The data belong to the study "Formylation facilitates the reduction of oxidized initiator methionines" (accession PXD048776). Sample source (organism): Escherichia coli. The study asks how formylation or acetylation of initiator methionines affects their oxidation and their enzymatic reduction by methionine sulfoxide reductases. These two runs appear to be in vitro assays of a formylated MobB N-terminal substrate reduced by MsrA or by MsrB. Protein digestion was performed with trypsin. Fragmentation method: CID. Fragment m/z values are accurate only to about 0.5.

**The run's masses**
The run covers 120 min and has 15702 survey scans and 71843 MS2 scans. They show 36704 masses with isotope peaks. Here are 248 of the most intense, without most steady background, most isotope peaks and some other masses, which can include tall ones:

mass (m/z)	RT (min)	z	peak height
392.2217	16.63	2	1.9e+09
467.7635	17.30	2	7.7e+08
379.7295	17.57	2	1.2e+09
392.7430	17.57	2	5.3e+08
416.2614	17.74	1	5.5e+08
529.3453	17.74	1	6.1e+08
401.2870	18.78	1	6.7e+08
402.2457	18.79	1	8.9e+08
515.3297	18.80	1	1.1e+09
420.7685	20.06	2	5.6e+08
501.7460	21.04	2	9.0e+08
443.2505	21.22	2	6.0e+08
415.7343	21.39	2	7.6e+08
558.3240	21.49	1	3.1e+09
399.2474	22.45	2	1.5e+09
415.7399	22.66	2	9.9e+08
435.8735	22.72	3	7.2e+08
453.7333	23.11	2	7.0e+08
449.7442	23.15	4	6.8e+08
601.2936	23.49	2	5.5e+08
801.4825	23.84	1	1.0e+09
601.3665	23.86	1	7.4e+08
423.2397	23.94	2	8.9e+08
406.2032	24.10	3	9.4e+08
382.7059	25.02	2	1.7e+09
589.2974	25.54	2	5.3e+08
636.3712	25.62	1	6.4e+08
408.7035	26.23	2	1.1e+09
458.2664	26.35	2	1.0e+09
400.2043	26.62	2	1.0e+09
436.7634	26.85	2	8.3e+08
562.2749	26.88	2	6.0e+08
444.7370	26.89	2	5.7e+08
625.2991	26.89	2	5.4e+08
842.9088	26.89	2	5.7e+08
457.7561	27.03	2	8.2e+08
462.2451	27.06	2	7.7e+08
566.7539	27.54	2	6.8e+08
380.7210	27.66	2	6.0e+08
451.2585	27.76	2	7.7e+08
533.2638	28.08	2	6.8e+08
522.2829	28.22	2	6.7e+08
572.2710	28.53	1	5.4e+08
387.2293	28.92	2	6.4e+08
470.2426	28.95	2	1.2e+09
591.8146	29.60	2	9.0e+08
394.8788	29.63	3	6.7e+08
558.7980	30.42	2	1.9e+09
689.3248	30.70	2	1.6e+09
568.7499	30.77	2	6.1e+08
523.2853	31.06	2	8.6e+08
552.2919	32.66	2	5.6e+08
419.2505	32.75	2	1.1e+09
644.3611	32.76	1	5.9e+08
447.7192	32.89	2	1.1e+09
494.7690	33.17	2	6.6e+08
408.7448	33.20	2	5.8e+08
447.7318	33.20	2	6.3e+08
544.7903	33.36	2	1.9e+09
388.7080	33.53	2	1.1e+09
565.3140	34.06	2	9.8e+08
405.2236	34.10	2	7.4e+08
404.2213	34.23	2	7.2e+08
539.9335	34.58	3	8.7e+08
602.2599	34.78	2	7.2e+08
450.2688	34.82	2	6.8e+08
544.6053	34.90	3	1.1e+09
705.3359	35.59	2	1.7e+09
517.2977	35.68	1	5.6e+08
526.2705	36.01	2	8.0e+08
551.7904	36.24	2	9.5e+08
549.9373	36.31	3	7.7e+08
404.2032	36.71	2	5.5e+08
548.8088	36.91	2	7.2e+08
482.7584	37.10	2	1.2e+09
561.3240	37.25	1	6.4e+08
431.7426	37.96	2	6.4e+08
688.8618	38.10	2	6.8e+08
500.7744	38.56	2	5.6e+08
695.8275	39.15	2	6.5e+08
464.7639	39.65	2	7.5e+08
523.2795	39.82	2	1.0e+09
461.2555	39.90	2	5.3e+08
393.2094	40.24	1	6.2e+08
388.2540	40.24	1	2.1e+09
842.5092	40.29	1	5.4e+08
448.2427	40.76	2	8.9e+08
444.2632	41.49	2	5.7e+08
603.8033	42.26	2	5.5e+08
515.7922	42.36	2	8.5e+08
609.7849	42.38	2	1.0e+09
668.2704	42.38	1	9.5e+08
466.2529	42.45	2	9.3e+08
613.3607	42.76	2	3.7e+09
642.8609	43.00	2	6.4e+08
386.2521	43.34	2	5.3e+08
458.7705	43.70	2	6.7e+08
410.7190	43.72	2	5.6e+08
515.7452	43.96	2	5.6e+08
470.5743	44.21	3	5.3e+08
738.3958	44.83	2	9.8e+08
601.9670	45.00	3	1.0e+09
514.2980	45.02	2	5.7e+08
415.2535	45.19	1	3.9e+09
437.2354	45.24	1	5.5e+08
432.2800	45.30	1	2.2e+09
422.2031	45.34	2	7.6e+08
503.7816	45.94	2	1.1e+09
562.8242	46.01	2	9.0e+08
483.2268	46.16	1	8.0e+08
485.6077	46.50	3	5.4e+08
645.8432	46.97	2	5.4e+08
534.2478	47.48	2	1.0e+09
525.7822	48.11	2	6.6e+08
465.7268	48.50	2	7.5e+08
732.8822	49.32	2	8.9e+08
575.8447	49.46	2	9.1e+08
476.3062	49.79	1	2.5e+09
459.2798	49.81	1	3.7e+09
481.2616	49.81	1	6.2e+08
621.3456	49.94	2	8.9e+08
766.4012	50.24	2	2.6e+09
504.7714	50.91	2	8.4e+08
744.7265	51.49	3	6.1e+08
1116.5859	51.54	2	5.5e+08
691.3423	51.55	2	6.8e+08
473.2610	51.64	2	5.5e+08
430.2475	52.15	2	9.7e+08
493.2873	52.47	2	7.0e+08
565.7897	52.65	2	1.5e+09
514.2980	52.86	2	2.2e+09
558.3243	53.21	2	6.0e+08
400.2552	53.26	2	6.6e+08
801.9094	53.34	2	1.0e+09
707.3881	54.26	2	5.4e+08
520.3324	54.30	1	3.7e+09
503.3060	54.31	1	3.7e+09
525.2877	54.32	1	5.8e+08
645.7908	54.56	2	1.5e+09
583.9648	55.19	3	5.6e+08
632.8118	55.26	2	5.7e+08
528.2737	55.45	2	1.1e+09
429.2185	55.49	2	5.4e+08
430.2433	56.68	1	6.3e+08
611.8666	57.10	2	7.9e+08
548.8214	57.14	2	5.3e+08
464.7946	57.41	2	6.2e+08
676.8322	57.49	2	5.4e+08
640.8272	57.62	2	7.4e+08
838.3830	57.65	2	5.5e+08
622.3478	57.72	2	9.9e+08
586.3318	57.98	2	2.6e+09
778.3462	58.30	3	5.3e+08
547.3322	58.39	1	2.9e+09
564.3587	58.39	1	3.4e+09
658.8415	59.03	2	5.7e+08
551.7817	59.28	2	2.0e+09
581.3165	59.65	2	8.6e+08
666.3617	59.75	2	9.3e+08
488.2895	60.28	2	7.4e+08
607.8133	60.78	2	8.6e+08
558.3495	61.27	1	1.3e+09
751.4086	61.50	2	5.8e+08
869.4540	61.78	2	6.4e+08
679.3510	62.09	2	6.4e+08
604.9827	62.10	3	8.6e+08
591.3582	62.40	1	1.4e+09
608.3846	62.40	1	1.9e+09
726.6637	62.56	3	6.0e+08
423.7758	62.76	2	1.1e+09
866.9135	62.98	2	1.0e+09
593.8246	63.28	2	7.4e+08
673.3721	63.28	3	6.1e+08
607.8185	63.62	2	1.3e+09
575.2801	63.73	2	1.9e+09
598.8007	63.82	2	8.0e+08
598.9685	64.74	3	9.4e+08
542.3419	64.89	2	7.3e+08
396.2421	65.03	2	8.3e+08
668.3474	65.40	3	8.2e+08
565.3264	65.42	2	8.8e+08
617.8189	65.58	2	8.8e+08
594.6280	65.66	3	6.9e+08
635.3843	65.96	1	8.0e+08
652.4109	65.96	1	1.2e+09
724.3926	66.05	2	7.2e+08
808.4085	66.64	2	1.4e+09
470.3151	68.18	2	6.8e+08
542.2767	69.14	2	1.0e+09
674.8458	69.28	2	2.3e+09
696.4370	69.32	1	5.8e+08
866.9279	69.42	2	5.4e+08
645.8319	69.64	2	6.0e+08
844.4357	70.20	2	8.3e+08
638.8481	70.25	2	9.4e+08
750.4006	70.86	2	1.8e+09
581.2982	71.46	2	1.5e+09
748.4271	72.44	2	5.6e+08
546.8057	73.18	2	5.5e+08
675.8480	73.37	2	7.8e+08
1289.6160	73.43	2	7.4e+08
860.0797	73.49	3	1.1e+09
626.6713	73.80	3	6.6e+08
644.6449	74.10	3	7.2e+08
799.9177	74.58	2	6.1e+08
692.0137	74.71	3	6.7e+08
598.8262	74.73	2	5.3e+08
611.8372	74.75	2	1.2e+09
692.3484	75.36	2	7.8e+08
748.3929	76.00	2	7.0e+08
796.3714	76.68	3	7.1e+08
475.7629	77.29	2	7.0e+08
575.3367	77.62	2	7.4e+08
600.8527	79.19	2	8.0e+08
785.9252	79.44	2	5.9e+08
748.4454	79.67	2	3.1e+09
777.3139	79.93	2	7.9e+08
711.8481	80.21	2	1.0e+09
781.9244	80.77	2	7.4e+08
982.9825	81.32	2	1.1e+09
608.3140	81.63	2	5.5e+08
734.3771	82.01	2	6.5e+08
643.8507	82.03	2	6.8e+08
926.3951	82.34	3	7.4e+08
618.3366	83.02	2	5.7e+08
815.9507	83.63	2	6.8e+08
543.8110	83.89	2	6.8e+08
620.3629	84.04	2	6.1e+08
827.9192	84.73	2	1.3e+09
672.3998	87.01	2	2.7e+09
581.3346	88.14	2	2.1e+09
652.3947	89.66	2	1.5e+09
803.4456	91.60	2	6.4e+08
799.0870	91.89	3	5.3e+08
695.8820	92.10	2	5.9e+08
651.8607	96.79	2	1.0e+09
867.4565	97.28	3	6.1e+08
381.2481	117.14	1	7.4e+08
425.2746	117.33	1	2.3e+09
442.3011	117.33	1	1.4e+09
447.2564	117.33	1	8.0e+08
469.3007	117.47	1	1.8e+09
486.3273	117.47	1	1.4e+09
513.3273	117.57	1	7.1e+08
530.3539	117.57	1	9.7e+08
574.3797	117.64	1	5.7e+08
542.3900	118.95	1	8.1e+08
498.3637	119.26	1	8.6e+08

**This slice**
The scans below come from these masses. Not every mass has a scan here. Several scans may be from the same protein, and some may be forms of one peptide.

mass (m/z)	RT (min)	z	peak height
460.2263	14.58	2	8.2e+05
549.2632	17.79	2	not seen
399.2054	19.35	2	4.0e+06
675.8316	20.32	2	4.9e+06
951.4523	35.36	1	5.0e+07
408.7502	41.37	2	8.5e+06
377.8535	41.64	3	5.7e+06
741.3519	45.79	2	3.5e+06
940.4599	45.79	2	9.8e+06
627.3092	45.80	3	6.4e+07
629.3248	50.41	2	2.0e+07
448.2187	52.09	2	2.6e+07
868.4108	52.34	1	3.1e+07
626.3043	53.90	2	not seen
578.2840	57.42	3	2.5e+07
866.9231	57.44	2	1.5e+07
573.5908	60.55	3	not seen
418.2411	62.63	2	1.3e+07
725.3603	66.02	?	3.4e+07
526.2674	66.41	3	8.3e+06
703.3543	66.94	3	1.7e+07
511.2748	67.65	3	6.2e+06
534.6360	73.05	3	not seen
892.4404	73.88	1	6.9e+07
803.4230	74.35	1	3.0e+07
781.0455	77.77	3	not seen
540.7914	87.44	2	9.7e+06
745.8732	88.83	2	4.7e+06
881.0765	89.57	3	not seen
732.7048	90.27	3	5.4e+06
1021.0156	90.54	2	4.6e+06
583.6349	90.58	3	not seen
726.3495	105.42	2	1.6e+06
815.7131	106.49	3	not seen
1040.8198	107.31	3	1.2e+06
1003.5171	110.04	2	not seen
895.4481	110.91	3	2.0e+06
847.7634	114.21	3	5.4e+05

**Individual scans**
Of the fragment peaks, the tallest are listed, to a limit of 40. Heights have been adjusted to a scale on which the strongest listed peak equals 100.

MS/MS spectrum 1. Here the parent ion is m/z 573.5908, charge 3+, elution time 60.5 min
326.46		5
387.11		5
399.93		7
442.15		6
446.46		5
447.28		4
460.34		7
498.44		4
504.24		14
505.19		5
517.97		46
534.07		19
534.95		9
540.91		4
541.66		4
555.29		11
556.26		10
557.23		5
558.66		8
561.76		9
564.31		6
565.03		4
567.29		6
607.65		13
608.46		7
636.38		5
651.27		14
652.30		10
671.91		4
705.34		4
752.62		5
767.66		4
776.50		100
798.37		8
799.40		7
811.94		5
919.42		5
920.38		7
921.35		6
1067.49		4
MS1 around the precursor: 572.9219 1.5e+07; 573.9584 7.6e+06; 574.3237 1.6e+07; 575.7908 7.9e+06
Likeliest peptide: TAAQDGDM[Oxidation]IFFGADNK as its M+2 isotope
Probability correct: 0.90
From: Aspartate--tRNA ligase (aspS, P21889)
Fragment matches: 399.93 = y7++, 460.34 = b9++, 504.24 = y5, 505.19 = y5 iso1, 534.07 = b10++, 607.65 = b11++, 651.27 = y6, 798.37 = y7, 919.42 = b9

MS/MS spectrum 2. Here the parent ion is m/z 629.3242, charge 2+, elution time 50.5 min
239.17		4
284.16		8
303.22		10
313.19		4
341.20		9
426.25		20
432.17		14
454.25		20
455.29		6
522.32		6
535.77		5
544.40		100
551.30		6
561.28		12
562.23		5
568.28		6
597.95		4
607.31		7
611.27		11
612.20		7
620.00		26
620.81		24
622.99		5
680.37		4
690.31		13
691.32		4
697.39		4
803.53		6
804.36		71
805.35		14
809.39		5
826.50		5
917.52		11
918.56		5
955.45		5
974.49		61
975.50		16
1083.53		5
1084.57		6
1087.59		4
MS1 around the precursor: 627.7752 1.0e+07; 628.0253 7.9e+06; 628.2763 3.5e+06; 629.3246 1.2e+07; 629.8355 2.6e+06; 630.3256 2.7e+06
Likeliest peptide: GILGINEEEQR
Probability correct: 0.99
From: Aspartate--tRNA ligase (aspS, P21889)
Fragment matches: 284.16 = b3, 303.22 = y2, 313.19 = a4, 341.20 = b4, 426.25 = a5, 432.17 = y3, 454.25 = b5, 455.29 = b5 iso1, 544.40 = y9++, 551.30 = b6-NH3, 561.28 = y4, 562.23 = y4 iso1, 568.28 = b6, 680.37 = b7-NH3, 690.31 = y5, 691.32 = y5 iso1, 697.39 = b7, 804.36 = y6, 805.35 = y6 iso1, 809.39 = b8-NH3, 826.50 = b8, 917.52 = y7, 918.56 = y7 iso1, 955.45 = b9, 974.49 = y8, 975.50 = y8 iso1, 1083.53 = b10, 1087.59 = y9

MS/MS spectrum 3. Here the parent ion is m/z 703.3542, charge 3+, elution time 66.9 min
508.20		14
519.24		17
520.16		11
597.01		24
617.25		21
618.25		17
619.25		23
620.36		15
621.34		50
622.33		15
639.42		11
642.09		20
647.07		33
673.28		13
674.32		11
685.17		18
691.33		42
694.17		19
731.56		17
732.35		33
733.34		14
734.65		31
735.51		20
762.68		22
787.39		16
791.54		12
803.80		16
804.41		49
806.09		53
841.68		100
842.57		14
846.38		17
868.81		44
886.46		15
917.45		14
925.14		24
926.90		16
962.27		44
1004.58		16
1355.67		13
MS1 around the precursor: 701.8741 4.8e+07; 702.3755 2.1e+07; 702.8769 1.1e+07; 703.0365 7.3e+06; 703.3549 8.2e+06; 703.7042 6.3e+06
Likeliest peptide: MQKQHNVVAGVDM[Oxidation]GATHIR
Probability correct: 0.90
From: D-allose kinase (alsK, P32718)
Fragment matches: 508.20 = y9++ or y4-H2O, 519.24 = b9++, 597.01 = b11++, 617.25 = y17+++, 925.14 = y17++

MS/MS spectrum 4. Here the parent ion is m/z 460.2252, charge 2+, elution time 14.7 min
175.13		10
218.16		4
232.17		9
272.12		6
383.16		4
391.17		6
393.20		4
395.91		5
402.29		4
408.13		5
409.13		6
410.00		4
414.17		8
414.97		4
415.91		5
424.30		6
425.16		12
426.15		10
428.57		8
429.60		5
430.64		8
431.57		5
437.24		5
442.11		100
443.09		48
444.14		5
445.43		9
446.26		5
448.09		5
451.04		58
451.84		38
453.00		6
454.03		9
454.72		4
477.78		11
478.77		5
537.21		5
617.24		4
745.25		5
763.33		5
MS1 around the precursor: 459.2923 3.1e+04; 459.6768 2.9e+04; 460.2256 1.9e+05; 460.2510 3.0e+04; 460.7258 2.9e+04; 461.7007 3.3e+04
Likeliest peptide: RPEM[Dioxidation]AQR
Probability correct: 0.30
From: Aspartate--tRNA ligase (aspS, P21889), if the peptide is right
Fragment matches: 175.13 = y1, 383.16 = b3, 451.04 = precursor-H2O++, 537.21 = y4, 617.24 = b5, 763.33 = y6

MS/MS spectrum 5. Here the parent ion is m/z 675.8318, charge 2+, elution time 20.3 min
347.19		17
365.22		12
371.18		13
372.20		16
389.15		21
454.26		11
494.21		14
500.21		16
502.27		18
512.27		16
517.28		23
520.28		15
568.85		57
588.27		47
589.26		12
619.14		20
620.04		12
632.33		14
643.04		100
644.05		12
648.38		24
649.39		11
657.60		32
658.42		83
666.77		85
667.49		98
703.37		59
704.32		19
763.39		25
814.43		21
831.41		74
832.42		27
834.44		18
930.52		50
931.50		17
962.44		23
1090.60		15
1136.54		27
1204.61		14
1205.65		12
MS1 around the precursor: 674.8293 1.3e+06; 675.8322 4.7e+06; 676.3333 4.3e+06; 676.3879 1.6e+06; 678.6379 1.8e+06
Likeliest peptide: no reliable match

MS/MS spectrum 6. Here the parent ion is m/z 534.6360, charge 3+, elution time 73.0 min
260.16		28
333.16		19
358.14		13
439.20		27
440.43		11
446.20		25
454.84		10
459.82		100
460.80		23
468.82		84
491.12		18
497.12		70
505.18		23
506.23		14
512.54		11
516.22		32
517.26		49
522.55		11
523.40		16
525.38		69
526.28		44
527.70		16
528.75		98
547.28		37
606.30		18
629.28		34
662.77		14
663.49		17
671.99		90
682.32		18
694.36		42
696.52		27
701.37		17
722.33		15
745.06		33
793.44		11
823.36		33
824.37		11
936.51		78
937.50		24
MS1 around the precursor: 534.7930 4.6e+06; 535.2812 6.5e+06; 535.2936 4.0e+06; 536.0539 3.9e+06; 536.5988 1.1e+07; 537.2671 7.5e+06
Likeliest peptide: LPFKPVPTEFADLK
Probability correct: 0.99
From: D-serine transporter DsdX (dsdX, P08555)
Fragment matches: 260.16 = y2, 358.14 = b3, 446.20 = y4, 497.12 = y13+++, 505.18 = b9++, 528.75 = precursor-H2O+++, 662.77 = b12-H2O++, 671.99 = b12++, 682.32 = b6, 696.52 = y12++, 722.33 = y6, 745.06 = y13++, 823.36 = y7, 824.37 = y7 iso1

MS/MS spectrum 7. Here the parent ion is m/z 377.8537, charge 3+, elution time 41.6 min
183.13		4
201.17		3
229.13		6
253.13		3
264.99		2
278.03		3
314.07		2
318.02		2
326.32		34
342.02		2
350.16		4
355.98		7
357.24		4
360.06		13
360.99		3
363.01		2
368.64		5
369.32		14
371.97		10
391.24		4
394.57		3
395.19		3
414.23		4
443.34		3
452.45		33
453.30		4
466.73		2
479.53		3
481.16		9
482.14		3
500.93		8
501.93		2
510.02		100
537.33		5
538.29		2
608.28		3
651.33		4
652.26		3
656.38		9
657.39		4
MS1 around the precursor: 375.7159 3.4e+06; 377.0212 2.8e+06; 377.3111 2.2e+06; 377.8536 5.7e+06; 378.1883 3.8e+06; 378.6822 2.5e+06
Likeliest peptide: LDDHPYPFK
Probability correct: 0.99
From: Xaa-Pro dipeptidase (pepQ, P21165)
Fragment matches: 201.17 = a2, 229.13 = b2, 326.32 = y5++, 371.97 = precursor-H2O+++, 391.24 = y3, 452.45 = y7++, 481.16 = b4, 482.14 = b4 iso1, 510.02 = y8++, 651.33 = y5

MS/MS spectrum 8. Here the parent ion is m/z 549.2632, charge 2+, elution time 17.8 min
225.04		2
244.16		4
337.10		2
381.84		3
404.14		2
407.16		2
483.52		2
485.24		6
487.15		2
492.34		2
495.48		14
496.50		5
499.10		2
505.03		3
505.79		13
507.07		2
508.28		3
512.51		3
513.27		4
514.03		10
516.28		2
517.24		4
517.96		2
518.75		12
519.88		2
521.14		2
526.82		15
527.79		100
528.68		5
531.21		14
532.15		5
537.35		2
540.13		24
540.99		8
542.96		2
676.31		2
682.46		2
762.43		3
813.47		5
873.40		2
Likeliest peptide: M[Oxidation]HHPFTSPK
Probability correct: 0.50
From: Aspartate--tRNA ligase (aspS, P21889), if the peptide is right
Fragment matches: 244.16 = y2, 540.13 = precursor-H2O++, 676.31 = y6, 813.47 = y7

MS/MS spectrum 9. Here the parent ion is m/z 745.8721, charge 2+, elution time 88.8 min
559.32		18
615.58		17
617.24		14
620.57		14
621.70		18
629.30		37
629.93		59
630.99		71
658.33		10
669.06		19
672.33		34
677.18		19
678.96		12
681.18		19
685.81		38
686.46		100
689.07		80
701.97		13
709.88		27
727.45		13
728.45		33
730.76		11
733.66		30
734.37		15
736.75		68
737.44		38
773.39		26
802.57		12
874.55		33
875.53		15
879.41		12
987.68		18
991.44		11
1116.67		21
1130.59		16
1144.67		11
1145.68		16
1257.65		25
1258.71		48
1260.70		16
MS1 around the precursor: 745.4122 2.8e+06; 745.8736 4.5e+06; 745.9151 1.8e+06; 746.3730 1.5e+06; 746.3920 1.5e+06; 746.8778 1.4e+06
Likeliest peptide: NPM[Dioxidation]ELTDVADLLK
Probability correct: 0.90
From: Aspartate--tRNA ligase (aspS, P21889)
Fragment matches: 559.32 = y5, 617.24 = b5, 658.33 = y6, 689.07 = y12++, 736.75 = precursor-H2O++, 773.39 = y7, 874.55 = y8, 875.53 = y8 iso1, 987.68 = y9, 1116.67 = y10

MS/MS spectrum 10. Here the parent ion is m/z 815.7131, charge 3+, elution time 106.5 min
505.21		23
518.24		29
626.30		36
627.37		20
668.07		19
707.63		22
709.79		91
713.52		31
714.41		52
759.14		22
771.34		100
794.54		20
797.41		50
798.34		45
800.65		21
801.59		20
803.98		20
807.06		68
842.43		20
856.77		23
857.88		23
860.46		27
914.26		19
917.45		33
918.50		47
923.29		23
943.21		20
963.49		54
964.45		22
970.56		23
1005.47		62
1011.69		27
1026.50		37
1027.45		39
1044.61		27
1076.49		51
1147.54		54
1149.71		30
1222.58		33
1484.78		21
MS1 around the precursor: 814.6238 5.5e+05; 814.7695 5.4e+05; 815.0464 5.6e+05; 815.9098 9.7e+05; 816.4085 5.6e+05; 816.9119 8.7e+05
Likeliest peptide: IC[Carbamidomethyl]NELGFEYQYPDPLVM[Oxidation]PLE as its M+2 isotope
Probability correct: 0.45
From: Protein YeeZ (yeeZ, P0AD13), if the peptide is right
Fragment matches: 505.21 = y4, 709.79 = b11++, 963.49 = b8, 964.45 = b8 iso1, 1026.50 = y9

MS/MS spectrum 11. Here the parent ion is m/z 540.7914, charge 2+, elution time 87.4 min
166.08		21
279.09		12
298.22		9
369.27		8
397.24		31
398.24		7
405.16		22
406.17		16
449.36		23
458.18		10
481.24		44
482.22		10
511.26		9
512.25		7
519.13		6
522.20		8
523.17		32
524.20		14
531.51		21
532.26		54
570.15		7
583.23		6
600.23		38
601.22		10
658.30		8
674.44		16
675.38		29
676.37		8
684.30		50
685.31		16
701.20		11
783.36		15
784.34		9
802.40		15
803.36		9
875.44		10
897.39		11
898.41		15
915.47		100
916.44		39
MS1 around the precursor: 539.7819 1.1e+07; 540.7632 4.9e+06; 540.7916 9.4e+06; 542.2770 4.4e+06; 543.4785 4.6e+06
Likeliest peptide: IAIVNM[Oxidation]GSLF
Probability correct: 0.99
From: Chaperone protein Skp (skp, P0AEU9)
Fragment matches: 166.08 = y1, 279.09 = y2, 298.22 = b3, 369.27 = a4, 397.24 = b4, 398.24 = b4 iso1, 405.16 = y4-H2O, 511.26 = b5, 532.26 = precursor-H2O++, 570.15 = y5, 658.30 = b6, 684.30 = y6, 685.31 = y6 iso1, 783.36 = y7, 784.34 = y7 iso1, 802.40 = b8, 803.36 = b8 iso1, 897.39 = b9-H2O, 898.41 = b9-NH3, 915.47 = b9, 916.44 = b9 iso1

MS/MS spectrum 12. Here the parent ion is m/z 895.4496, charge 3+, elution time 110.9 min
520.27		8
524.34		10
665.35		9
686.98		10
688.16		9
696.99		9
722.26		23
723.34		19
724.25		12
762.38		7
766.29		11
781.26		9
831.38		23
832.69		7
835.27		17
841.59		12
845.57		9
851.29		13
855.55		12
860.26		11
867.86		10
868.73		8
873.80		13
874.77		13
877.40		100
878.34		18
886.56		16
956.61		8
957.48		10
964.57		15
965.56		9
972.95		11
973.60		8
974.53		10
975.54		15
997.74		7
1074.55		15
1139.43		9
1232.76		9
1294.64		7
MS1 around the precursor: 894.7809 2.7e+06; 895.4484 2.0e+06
Likeliest peptide: unassigned

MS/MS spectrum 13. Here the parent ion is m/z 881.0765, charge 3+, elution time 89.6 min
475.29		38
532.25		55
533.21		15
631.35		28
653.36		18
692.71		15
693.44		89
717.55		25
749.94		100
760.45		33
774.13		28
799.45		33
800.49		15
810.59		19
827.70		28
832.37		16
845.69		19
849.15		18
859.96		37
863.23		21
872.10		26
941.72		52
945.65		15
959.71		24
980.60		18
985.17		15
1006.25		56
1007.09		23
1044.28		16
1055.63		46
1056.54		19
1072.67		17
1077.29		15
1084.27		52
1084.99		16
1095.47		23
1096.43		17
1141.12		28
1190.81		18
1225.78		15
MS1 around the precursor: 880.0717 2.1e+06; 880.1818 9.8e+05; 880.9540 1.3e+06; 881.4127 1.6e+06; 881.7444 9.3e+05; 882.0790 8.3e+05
Likeliest peptide: AAPENAVANAYDM[Oxidation]VIN[Deamidated]GYEVGGGSVR
Probability correct: 0.85
From: Aspartate--tRNA ligase (aspS, P21889)
Fragment matches: 475.29 = y5, 532.25 = y6, 533.21 = y6 iso1, 631.35 = y7, 653.36 = b7, 717.55 = b14++, 760.45 = y8, 774.13 = b15++, 859.96 = b17++, 941.72 = b18++, 959.71 = y18++, 980.60 = y10, 1006.25 = b19++, 1055.63 = b20++, 1084.27 = b21++, 1095.47 = y11, 1096.43 = y11 iso1, 1141.12 = b23++

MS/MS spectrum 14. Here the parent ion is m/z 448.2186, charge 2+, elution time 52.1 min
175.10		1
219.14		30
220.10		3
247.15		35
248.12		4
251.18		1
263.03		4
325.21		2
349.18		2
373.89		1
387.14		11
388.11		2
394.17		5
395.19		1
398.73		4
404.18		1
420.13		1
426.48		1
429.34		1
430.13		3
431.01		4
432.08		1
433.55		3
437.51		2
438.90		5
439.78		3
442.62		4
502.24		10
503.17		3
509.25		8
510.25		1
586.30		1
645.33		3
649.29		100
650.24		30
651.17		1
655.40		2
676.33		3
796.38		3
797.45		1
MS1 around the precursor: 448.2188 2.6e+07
Likeliest peptide: VFFDPDR
Probability correct: 0.98
From: Aspartate--tRNA ligase (aspS, P21889)
Fragment matches: 175.10 = y1, 219.14 = a2, 247.15 = b2, 387.14 = y3, 388.11 = y3 iso1, 394.17 = b3, 395.19 = b3 iso1, 398.73 = y6++, 502.24 = y4, 503.17 = y4 iso1, 509.25 = b4, 510.25 = b4 iso1, 649.29 = y5, 650.24 = y5 iso1, 796.38 = y6, 797.45 = y6 iso1

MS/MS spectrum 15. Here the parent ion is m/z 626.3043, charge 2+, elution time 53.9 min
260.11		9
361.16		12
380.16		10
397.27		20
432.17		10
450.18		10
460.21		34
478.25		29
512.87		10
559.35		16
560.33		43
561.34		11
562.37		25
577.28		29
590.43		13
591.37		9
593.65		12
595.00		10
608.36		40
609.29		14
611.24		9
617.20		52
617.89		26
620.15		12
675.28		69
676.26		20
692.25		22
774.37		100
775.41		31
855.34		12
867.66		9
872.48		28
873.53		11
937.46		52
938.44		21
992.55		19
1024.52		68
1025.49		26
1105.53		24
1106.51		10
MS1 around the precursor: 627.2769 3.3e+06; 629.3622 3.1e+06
Likeliest peptide: AGVSYVDYHIQ
Probability correct: 0.99
From: Xaa-Pro dipeptidase (pepQ, P21165)
Fragment matches: 260.11 = y2, 380.16 = y3-NH3, 397.27 = y3, 460.21 = b5-H2O or y7-H2O++, 478.25 = b5, 512.87 = y8++, 559.35 = b6-H2O, 560.33 = y4, 561.34 = y4 iso1, 562.37 = y9++, 577.28 = b6, 617.20 = precursor-H2O++, 675.28 = y5, 676.26 = y5 iso1, 692.25 = b7, 774.37 = y6, 775.41 = y6 iso1, 855.34 = b8, 937.46 = y7, 938.44 = y7 iso1, 992.55 = b9, 1024.52 = y8, 1025.49 = y8 iso1, 1105.53 = b10

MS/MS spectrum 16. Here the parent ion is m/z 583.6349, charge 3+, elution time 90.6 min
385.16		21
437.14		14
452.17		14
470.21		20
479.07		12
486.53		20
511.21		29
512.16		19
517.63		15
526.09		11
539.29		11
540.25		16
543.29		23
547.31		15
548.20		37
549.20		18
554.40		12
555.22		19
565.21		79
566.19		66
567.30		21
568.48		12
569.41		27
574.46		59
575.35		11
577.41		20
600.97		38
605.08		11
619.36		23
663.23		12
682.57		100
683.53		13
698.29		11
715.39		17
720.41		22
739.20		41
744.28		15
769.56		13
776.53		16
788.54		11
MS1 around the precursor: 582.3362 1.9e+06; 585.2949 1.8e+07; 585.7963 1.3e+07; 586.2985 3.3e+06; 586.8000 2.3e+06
Likeliest peptide: GDVIYDIEQGFPVAPK as its M+1 isotope
Probability correct: 0.99
From: Allantoinase (allB, P77671)
Fragment matches: 385.16 = b4, 511.21 = y5, 543.29 = y10++, 548.20 = b5, 549.20 = b5 iso1, 577.41 = precursor-H2O+++, 600.97 = y11++, 619.36 = b11++, 663.23 = b6, 682.57 = y12++, 715.39 = y7, 739.20 = y13++, 788.54 = y14++

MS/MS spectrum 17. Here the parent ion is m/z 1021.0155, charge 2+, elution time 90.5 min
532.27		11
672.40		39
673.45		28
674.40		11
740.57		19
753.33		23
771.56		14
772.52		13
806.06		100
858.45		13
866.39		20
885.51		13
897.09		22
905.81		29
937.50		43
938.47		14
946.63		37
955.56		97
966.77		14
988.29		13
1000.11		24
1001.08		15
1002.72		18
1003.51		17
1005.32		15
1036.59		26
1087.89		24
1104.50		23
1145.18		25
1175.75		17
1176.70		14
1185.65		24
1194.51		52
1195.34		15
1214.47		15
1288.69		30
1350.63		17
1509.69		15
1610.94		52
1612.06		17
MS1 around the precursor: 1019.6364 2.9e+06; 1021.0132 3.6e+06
Likeliest peptide: DTDVPYSNIVALNEHAAVL
Probability correct: 0.90
From: Xaa-Pro dipeptidase (pepQ, P21165)
Fragment matches: 753.33 = y7, 806.06 = y15++, 866.39 = y8, 937.50 = y9, 938.47 = y9 iso1, 946.63 = b18-H2O++, 955.56 = b18++, 988.29 = b9-NH3, 1005.32 = b9, 1036.59 = y10, 1104.50 = b10, 1175.75 = b11, 1176.70 = b11 iso1, 1288.69 = b12, 1350.63 = y13, 1610.94 = y15, 1612.06 = y15 iso1

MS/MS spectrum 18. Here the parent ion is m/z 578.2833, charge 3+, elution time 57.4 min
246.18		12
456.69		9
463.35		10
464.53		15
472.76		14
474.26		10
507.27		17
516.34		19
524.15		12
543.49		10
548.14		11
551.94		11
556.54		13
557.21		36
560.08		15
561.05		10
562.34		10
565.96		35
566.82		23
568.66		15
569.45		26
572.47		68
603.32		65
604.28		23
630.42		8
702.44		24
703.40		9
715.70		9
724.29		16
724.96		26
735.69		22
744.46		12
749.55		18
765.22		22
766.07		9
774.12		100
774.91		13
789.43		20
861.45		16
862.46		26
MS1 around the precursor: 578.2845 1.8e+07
Likeliest peptide: GEVDKDWNSVEIDVK
Probability correct: 0.99
From: Protein YgiW (ygiW, P0ADU6)
Fragment matches: 246.18 = y2, 472.76 = b8++, 474.26 = y4, 516.34 = b9++ or y13+++, 557.21 = b10-H2O++ or b10-NH3++, 565.96 = b10++, 572.47 = precursor-H2O+++, 603.32 = y5, 604.28 = y5 iso1, 630.42 = b11++, 702.44 = y6, 703.40 = y6 iso1, 724.29 = y12++, 744.46 = b13++, 774.12 = y13++, 789.43 = y7

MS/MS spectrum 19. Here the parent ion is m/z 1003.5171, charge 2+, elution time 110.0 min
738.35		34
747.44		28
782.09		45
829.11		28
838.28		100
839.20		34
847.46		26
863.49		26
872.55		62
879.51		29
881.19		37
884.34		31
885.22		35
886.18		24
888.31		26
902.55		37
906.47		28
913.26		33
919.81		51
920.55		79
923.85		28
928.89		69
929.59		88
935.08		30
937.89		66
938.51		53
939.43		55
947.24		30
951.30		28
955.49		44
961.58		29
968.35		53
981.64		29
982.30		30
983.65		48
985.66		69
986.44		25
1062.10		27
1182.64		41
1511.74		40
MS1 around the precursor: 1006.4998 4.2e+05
Likeliest peptide: not identified

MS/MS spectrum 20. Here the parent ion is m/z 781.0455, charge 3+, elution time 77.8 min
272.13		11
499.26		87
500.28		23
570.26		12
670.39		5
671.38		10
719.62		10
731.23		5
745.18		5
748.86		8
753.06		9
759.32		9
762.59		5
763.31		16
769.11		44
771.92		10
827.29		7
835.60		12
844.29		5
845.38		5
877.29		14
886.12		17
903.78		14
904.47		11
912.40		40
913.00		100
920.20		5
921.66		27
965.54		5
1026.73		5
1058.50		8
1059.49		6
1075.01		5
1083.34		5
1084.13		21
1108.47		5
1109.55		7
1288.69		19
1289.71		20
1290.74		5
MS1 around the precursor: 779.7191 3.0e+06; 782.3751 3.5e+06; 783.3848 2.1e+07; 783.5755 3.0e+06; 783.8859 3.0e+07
Likeliest peptide: QPEFTQIDVETSFM[Oxidation]TAPQVR as its M+1 isotope
Probability correct: 0.90
From: Aspartate--tRNA ligase (aspS, P21889)
Fragment matches: 499.26 = y4, 500.28 = y4 iso1, 570.26 = y5, 671.38 = y6, 731.23 = b6, 748.86 = y13++, 753.06 = b13-H2O++, 827.29 = b7-NH3, 835.60 = b14++, 844.29 = b7, 886.12 = b15++, 912.40 = b16-H2O++, 920.20 = y16++, 921.66 = b16++, 965.54 = y8, 1058.50 = b9, 1059.49 = b9 iso1, 1288.69 = b11

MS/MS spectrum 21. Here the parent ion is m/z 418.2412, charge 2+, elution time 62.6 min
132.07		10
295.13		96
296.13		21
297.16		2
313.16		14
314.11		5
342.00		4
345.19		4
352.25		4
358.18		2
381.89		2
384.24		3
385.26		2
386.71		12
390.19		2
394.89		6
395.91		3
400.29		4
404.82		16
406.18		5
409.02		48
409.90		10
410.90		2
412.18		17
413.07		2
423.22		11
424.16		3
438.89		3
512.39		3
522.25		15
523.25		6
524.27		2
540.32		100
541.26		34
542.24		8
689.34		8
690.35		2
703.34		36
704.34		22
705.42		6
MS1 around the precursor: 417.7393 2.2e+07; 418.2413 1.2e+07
Likeliest peptide: MIPAYIK
Probability correct: 0.98
From: Phage repressor protein (ECs_0300, Q8X7I7)
Fragment matches: 342.00 = b3, 406.18 = y3-NH3, 409.02 = precursor-H2O++, 423.22 = y3, 424.16 = y3 iso1, 689.34 = b6, 690.35 = b6 iso1

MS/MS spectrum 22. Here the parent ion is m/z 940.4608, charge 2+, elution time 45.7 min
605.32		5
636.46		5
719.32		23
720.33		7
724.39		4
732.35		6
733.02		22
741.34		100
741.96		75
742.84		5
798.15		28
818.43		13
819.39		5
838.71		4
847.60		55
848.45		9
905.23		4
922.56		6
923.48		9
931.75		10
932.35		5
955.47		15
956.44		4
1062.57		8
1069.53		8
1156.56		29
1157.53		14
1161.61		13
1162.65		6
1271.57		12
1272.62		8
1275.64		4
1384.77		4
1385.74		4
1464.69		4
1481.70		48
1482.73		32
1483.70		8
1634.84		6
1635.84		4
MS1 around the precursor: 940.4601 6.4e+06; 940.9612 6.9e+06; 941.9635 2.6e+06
Likeliest peptide: ADVLPLDSNHVNTEEAR
Probability correct: 0.99
From: Aspartate--tRNA ligase (aspS, P21889)
Fragment matches: 605.32 = y5, 636.46 = y11++, 719.32 = y6, 720.33 = y6 iso1, 724.39 = b7, 732.35 = y13-H2O++, 741.34 = y13++, 798.15 = y14++, 818.43 = y7, 819.39 = y7 iso1, 847.60 = y15++, 905.23 = y16++, 931.75 = precursor-H2O++, 955.47 = y8, 956.44 = y8 iso1, 1062.57 = b10, 1069.53 = y9, 1156.56 = y10, 1157.53 = y10 iso1, 1161.61 = b11, 1162.65 = b11 iso1, 1271.57 = y11, 1272.62 = y11 iso1, 1275.64 = b12, 1384.77 = y12, 1385.74 = y12 iso1, 1464.69 = y13-NH3, 1481.70 = y13, 1482.73 = y13 iso1, 1634.84 = b15, 1635.84 = b15 iso1

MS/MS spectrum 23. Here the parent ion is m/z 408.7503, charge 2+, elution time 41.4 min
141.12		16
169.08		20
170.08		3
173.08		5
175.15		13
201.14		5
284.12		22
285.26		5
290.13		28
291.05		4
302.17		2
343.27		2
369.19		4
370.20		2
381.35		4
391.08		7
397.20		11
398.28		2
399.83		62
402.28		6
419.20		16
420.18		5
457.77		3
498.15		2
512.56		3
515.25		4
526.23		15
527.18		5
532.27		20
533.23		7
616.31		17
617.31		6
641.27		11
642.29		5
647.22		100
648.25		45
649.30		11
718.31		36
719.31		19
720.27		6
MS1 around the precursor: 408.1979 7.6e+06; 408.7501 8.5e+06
Likeliest peptide: SLTIINR
Probability correct: 0.95
From: Aspartate--tRNA ligase (aspS, P21889)
Fragment matches: 173.08 = a2, 175.15 = y1, 201.14 = b2, 284.12 = b3-H2O, 302.17 = b3, 397.20 = b4-H2O, 398.28 = b4-H2O iso1, 399.83 = precursor-H2O++, 402.28 = y3, 515.25 = y4, 616.31 = y5, 617.31 = y5 iso1

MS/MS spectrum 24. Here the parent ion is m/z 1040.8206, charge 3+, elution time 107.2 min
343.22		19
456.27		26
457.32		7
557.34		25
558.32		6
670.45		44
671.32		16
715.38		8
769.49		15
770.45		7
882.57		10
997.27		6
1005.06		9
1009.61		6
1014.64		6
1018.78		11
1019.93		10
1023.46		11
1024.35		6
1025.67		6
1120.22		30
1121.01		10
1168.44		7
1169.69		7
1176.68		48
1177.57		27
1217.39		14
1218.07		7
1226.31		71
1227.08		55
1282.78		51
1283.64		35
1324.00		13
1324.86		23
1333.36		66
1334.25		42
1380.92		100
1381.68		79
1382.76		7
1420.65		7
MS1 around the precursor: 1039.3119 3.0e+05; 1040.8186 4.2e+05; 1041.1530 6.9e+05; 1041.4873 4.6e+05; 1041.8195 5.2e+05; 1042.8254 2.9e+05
Likeliest peptide: M[Oxidation]EPELVC[Carbamidomethyl]DSDDLDALM[Oxidation]DADALVITLPAR
Probability correct: 0.90
From: Protein YeeZ (yeeZ, P0AD13)
Fragment matches: 343.22 = y3, 456.27 = y4, 457.32 = y4 iso1, 557.34 = y5, 558.32 = y5 iso1, 670.45 = y6, 671.32 = y6 iso1, 715.38 = b6, 769.49 = y7, 770.45 = y7 iso1, 882.57 = y8, 1120.22 = b20++, 1176.68 = b21++, 1226.31 = b22++, 1282.78 = b23++, 1324.00 = b24-H2O++, 1333.36 = b24++, 1380.92 = b25-H2O++, 1420.65 = b12

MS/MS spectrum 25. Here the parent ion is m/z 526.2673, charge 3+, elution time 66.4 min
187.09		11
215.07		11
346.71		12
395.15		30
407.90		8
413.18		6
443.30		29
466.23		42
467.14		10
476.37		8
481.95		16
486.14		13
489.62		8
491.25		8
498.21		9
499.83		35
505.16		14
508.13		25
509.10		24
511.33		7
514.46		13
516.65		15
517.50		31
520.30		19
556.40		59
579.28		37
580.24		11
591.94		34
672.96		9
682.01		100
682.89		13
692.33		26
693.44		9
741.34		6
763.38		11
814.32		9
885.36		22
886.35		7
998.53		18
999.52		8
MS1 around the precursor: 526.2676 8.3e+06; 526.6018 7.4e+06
Likeliest peptide: DVNDEQLALIATM[Oxidation]K
Probability correct: 0.90
From: Xaa-Pro dipeptidase (pepQ, P21165)
Fragment matches: 187.09 = a2, 215.07 = b2, 346.71 = y6++, 395.15 = y3, 407.90 = b7++, 443.30 = b8++, 466.23 = y4, 467.14 = y4 iso1, 499.83 = b9++, 520.30 = precursor-H2O+++, 556.40 = b10++, 579.28 = y5, 580.24 = y5 iso1, 591.94 = b11++, 672.96 = y12-H2O++, 682.01 = y12++, 692.33 = y6, 693.44 = y6 iso1, 763.38 = y7, 814.32 = b7, 885.36 = b8, 886.35 = b8 iso1, 998.53 = b9, 999.52 = b9 iso1

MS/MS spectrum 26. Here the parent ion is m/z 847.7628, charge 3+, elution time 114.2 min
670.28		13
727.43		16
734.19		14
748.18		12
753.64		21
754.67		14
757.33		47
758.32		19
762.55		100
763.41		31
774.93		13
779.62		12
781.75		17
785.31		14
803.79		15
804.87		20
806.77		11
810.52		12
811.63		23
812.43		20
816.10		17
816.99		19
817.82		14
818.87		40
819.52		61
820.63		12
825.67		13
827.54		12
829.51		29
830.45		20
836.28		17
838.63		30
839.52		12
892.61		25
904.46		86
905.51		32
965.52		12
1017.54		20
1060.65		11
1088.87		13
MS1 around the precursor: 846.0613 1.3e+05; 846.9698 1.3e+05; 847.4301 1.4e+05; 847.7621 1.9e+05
Likeliest peptide: QNLEGNALEQAVANAIFPQEDLR as its M+1 isotope
Probability correct: 0.60
From: Uncharacterized protein YgfM (ygfM, P64558), if the peptide is right
Fragment matches: 727.43 = b7, 757.33 = y6, 758.32 = y6 iso1, 762.55 = b15++, 818.87 = b16++, 892.61 = b17++, 904.46 = y7, 905.51 = y7 iso1, 1017.54 = y8

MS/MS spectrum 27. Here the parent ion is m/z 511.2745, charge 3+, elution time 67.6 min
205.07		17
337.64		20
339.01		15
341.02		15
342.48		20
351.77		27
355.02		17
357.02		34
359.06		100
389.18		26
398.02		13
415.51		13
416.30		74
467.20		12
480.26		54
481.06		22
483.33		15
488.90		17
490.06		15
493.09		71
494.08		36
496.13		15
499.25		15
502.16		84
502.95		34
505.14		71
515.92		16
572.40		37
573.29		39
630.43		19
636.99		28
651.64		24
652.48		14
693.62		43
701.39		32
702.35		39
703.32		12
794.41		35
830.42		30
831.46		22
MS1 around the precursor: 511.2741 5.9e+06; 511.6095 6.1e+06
Likeliest peptide: FRPDSVEQALELK
Probability correct: 0.99
From: Uncharacterized protein YgfM (ygfM, P64558)
Fragment matches: 389.18 = y3, 416.30 = b7++, 480.26 = b8++, 502.16 = y4, 515.92 = b9++, 572.40 = b10++, 573.29 = y5, 636.99 = b11++, 693.62 = b12++, 701.39 = y6, 702.35 = b6, 703.32 = b6 iso1, 830.42 = y7

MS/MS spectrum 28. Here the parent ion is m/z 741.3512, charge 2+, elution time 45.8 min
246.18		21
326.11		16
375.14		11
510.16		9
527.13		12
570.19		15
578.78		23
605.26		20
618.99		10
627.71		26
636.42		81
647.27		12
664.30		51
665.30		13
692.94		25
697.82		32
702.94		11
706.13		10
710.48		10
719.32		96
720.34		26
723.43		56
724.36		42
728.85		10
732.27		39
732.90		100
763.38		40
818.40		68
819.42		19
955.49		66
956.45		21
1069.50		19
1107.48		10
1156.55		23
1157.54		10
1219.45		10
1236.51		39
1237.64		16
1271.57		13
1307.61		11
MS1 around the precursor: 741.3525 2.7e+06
Against scan 22, this peptide measures about 398.22 Da lighter. The two peak together, so the shorter may have broken off the longer in the ion source. Recurring here: that scan's y5, y6, y7, y8, y9, y10, y11 and y11++. Shifted by that mass: scan 22's b7 to 326.11 (b3 here), b10 to 664.30 (b6 here), b11 to 763.38 (b7 here), b15 to 1236.51 (b11 here).
Likeliest peptide: PLDSNHVNTEEAR
Probability correct: 0.99
From: Aspartate--tRNA ligase (aspS, P21889)
Fragment matches: 246.18 = y2, 326.11 = b3, 375.14 = y3, 510.16 = b5-NH3, 527.13 = b5, 578.78 = y10++, 605.26 = y5, 618.99 = b11++, 636.42 = y11++, 647.27 = b6-NH3, 664.30 = b6, 665.30 = b6 iso1, 692.94 = y12++, 719.32 = y6, 720.34 = y6 iso1, 732.27 = precursor-H2O++, 763.38 = b7, 818.40 = y7, 819.42 = y7 iso1, 955.49 = y8, 956.45 = y8 iso1, 1069.50 = y9, 1107.48 = b10, 1156.55 = y10, 1157.54 = y10 iso1, 1219.45 = b11-NH3, 1236.51 = b11, 1237.64 = b11 iso1, 1271.57 = y11, 1307.61 = b12

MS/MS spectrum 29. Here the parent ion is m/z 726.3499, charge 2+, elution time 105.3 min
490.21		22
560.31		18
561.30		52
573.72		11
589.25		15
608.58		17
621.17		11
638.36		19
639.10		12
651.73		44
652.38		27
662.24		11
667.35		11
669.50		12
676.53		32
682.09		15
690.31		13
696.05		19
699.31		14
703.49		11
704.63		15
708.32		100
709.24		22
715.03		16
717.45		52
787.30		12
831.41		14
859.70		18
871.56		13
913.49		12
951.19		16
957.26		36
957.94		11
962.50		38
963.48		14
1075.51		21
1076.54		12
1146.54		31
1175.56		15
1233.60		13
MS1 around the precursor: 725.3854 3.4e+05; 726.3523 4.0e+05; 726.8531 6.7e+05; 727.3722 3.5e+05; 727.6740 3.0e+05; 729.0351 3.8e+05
Likeliest peptide: DM[Oxidation]ATGEIEVLASSL
Probability correct: 0.85
From: Aspartate--tRNA ligase (aspS, P21889)
Fragment matches: 490.21 = y5, 589.25 = y6, 621.17 = b6, 717.45 = precursor-H2O++, 831.41 = y8, 962.50 = b9, 963.48 = b9 iso1, 1075.51 = b10, 1076.54 = b10 iso1, 1146.54 = b11, 1233.60 = b12

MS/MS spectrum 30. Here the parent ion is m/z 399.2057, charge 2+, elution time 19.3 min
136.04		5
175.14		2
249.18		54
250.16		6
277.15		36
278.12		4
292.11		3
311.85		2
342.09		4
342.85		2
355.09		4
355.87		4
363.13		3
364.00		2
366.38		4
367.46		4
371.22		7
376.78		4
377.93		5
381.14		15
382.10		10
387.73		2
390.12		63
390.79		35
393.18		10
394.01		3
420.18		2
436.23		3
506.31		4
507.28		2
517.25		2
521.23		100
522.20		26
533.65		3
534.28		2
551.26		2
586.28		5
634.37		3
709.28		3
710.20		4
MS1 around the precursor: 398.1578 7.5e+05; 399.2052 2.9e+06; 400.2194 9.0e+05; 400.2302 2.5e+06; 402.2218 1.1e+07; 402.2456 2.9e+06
Likeliest peptide: YITESGK
Probability correct: 0.85
From: Small ribosomal subunit protein bS18 (rpsR, P0A7T9)
Fragment matches: 249.18 = a2, 277.15 = b2, 390.12 = precursor-H2O++, 420.18 = y4, 521.23 = y5, 522.20 = y5 iso1, 634.37 = y6

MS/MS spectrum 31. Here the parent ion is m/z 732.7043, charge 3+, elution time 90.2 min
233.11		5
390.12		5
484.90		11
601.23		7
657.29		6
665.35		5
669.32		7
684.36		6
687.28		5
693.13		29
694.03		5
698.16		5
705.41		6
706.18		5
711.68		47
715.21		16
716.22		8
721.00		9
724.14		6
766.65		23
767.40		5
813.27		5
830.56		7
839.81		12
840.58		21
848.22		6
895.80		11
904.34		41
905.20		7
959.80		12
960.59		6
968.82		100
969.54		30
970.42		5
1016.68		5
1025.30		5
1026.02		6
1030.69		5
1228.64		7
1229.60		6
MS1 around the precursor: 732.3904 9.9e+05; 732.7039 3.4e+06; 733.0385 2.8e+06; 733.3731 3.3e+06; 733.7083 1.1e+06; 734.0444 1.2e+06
Likeliest peptide: M[Oxidation]IEQFFRPDSVEQALELK
Probability correct: 0.99
From: Uncharacterized protein YgfM (ygfM, P64558)
Fragment matches: 233.11 = a2, 390.12 = b3, 484.90 = b7++, 665.35 = b5, 693.13 = y12++, 766.65 = y13++, 830.56 = y7, 839.81 = y14++ or b14-NH3++, 848.22 = b14++, 895.80 = b15-H2O++ or y15-NH3++, 904.34 = y15++, 968.82 = y16++, 1025.30 = y17++, 1228.64 = y11, 1229.60 = y11 iso1

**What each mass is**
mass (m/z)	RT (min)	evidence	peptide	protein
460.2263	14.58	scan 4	RPEM[Dioxidation]AQR (only a guess)	aspS, if the peptide is right
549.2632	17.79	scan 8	M[Oxidation]HHPFTSPK (uncertain)	aspS, if the peptide is right
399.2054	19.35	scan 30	YITESGK	rpsR
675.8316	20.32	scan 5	unlabelled	-
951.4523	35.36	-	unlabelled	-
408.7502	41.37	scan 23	SLTIINR	aspS
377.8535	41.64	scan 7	LDDHPYPFK	pepQ
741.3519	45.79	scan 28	PLDSNHVNTEEAR	aspS
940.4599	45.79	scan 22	ADVLPLDSNHVNTEEAR	aspS
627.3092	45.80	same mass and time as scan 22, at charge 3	ADVLPLDSNHVNTEEAR	aspS
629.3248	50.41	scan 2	GILGINEEEQR	aspS
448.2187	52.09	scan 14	VFFDPDR	aspS
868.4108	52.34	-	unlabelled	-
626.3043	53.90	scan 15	AGVSYVDYHIQ	pepQ
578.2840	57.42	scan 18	GEVDKDWNSVEIDVK	ygiW
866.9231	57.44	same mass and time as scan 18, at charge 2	GEVDKDWNSVEIDVK	ygiW
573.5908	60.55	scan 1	TAAQDGDM[Oxidation]IFFGADNK as its M+2 isotope	aspS
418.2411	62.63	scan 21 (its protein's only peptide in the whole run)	MIPAYIK	Phage repressor protein (Q8X7I7) (rests on one peptide)
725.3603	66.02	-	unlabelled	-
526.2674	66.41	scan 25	DVNDEQLALIATM[Oxidation]K	pepQ
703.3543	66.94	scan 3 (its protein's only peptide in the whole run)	MQKQHNVVAGVDM[Oxidation]GATHIR	alsK (rests on one peptide)
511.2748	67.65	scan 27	FRPDSVEQALELK	ygfM
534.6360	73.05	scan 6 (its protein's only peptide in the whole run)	LPFKPVPTEFADLK	dsdX (rests on one peptide)
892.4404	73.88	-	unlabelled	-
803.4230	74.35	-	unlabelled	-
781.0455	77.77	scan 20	QPEFTQIDVETSFM[Oxidation]TAPQVR as its M+1 isotope	aspS
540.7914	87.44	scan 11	IAIVNM[Oxidation]GSLF	skp
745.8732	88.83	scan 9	NPM[Dioxidation]ELTDVADLLK	aspS
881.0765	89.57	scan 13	AAPENAVANAYDM[Oxidation]VIN[Deamidated]GYEVGGGSVR	aspS
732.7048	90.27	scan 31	M[Oxidation]IEQFFRPDSVEQALELK	ygfM
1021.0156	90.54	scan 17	DTDVPYSNIVALNEHAAVL	pepQ
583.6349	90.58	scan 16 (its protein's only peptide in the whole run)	GDVIYDIEQGFPVAPK as its M+1 isotope	allB (rests on one peptide)
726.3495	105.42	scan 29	DM[Oxidation]ATGEIEVLASSL	aspS
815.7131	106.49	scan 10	IC[Carbamidomethyl]NELGFEYQYPDPLVM[Oxidation]PLE as its M+2 isotope (only a guess)	yeeZ, if the peptide is right
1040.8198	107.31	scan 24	M[Oxidation]EPELVC[Carbamidomethyl]DSDDLDALM[Oxidation]DADALVITLPAR	yeeZ
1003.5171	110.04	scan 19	unlabelled	-
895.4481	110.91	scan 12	unlabelled	-
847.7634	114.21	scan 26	QNLEGNALEQAVANAIFPQEDLR as its M+1 isotope (uncertain)	ygfM, if the peptide is right

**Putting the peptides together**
- Scans 1, 2, 9, 13, 14, 20, 22, 23, 28 and 29: 10 peptides of Aspartate--tRNA ligase (aspS, P21889). These scans cover residues 47-53, 86-121, 226-245, 288-300, 384-399, 464-489 and 501-511 of its 590 residues. Scans 4 and 8 may belong here too.
- Scans 7, 15, 17 and 25: 4 peptides of Xaa-Pro dipeptidase (pepQ, P21165). These scans cover residues 43-51, 209-227 and 276-300 of its 443 residues.
- Scans 27 and 31: 2 peptides of Uncharacterized protein YgfM (ygfM, P64558). These scans cover residues 1-18 of its 259 residues. Scan 26 may belong here too.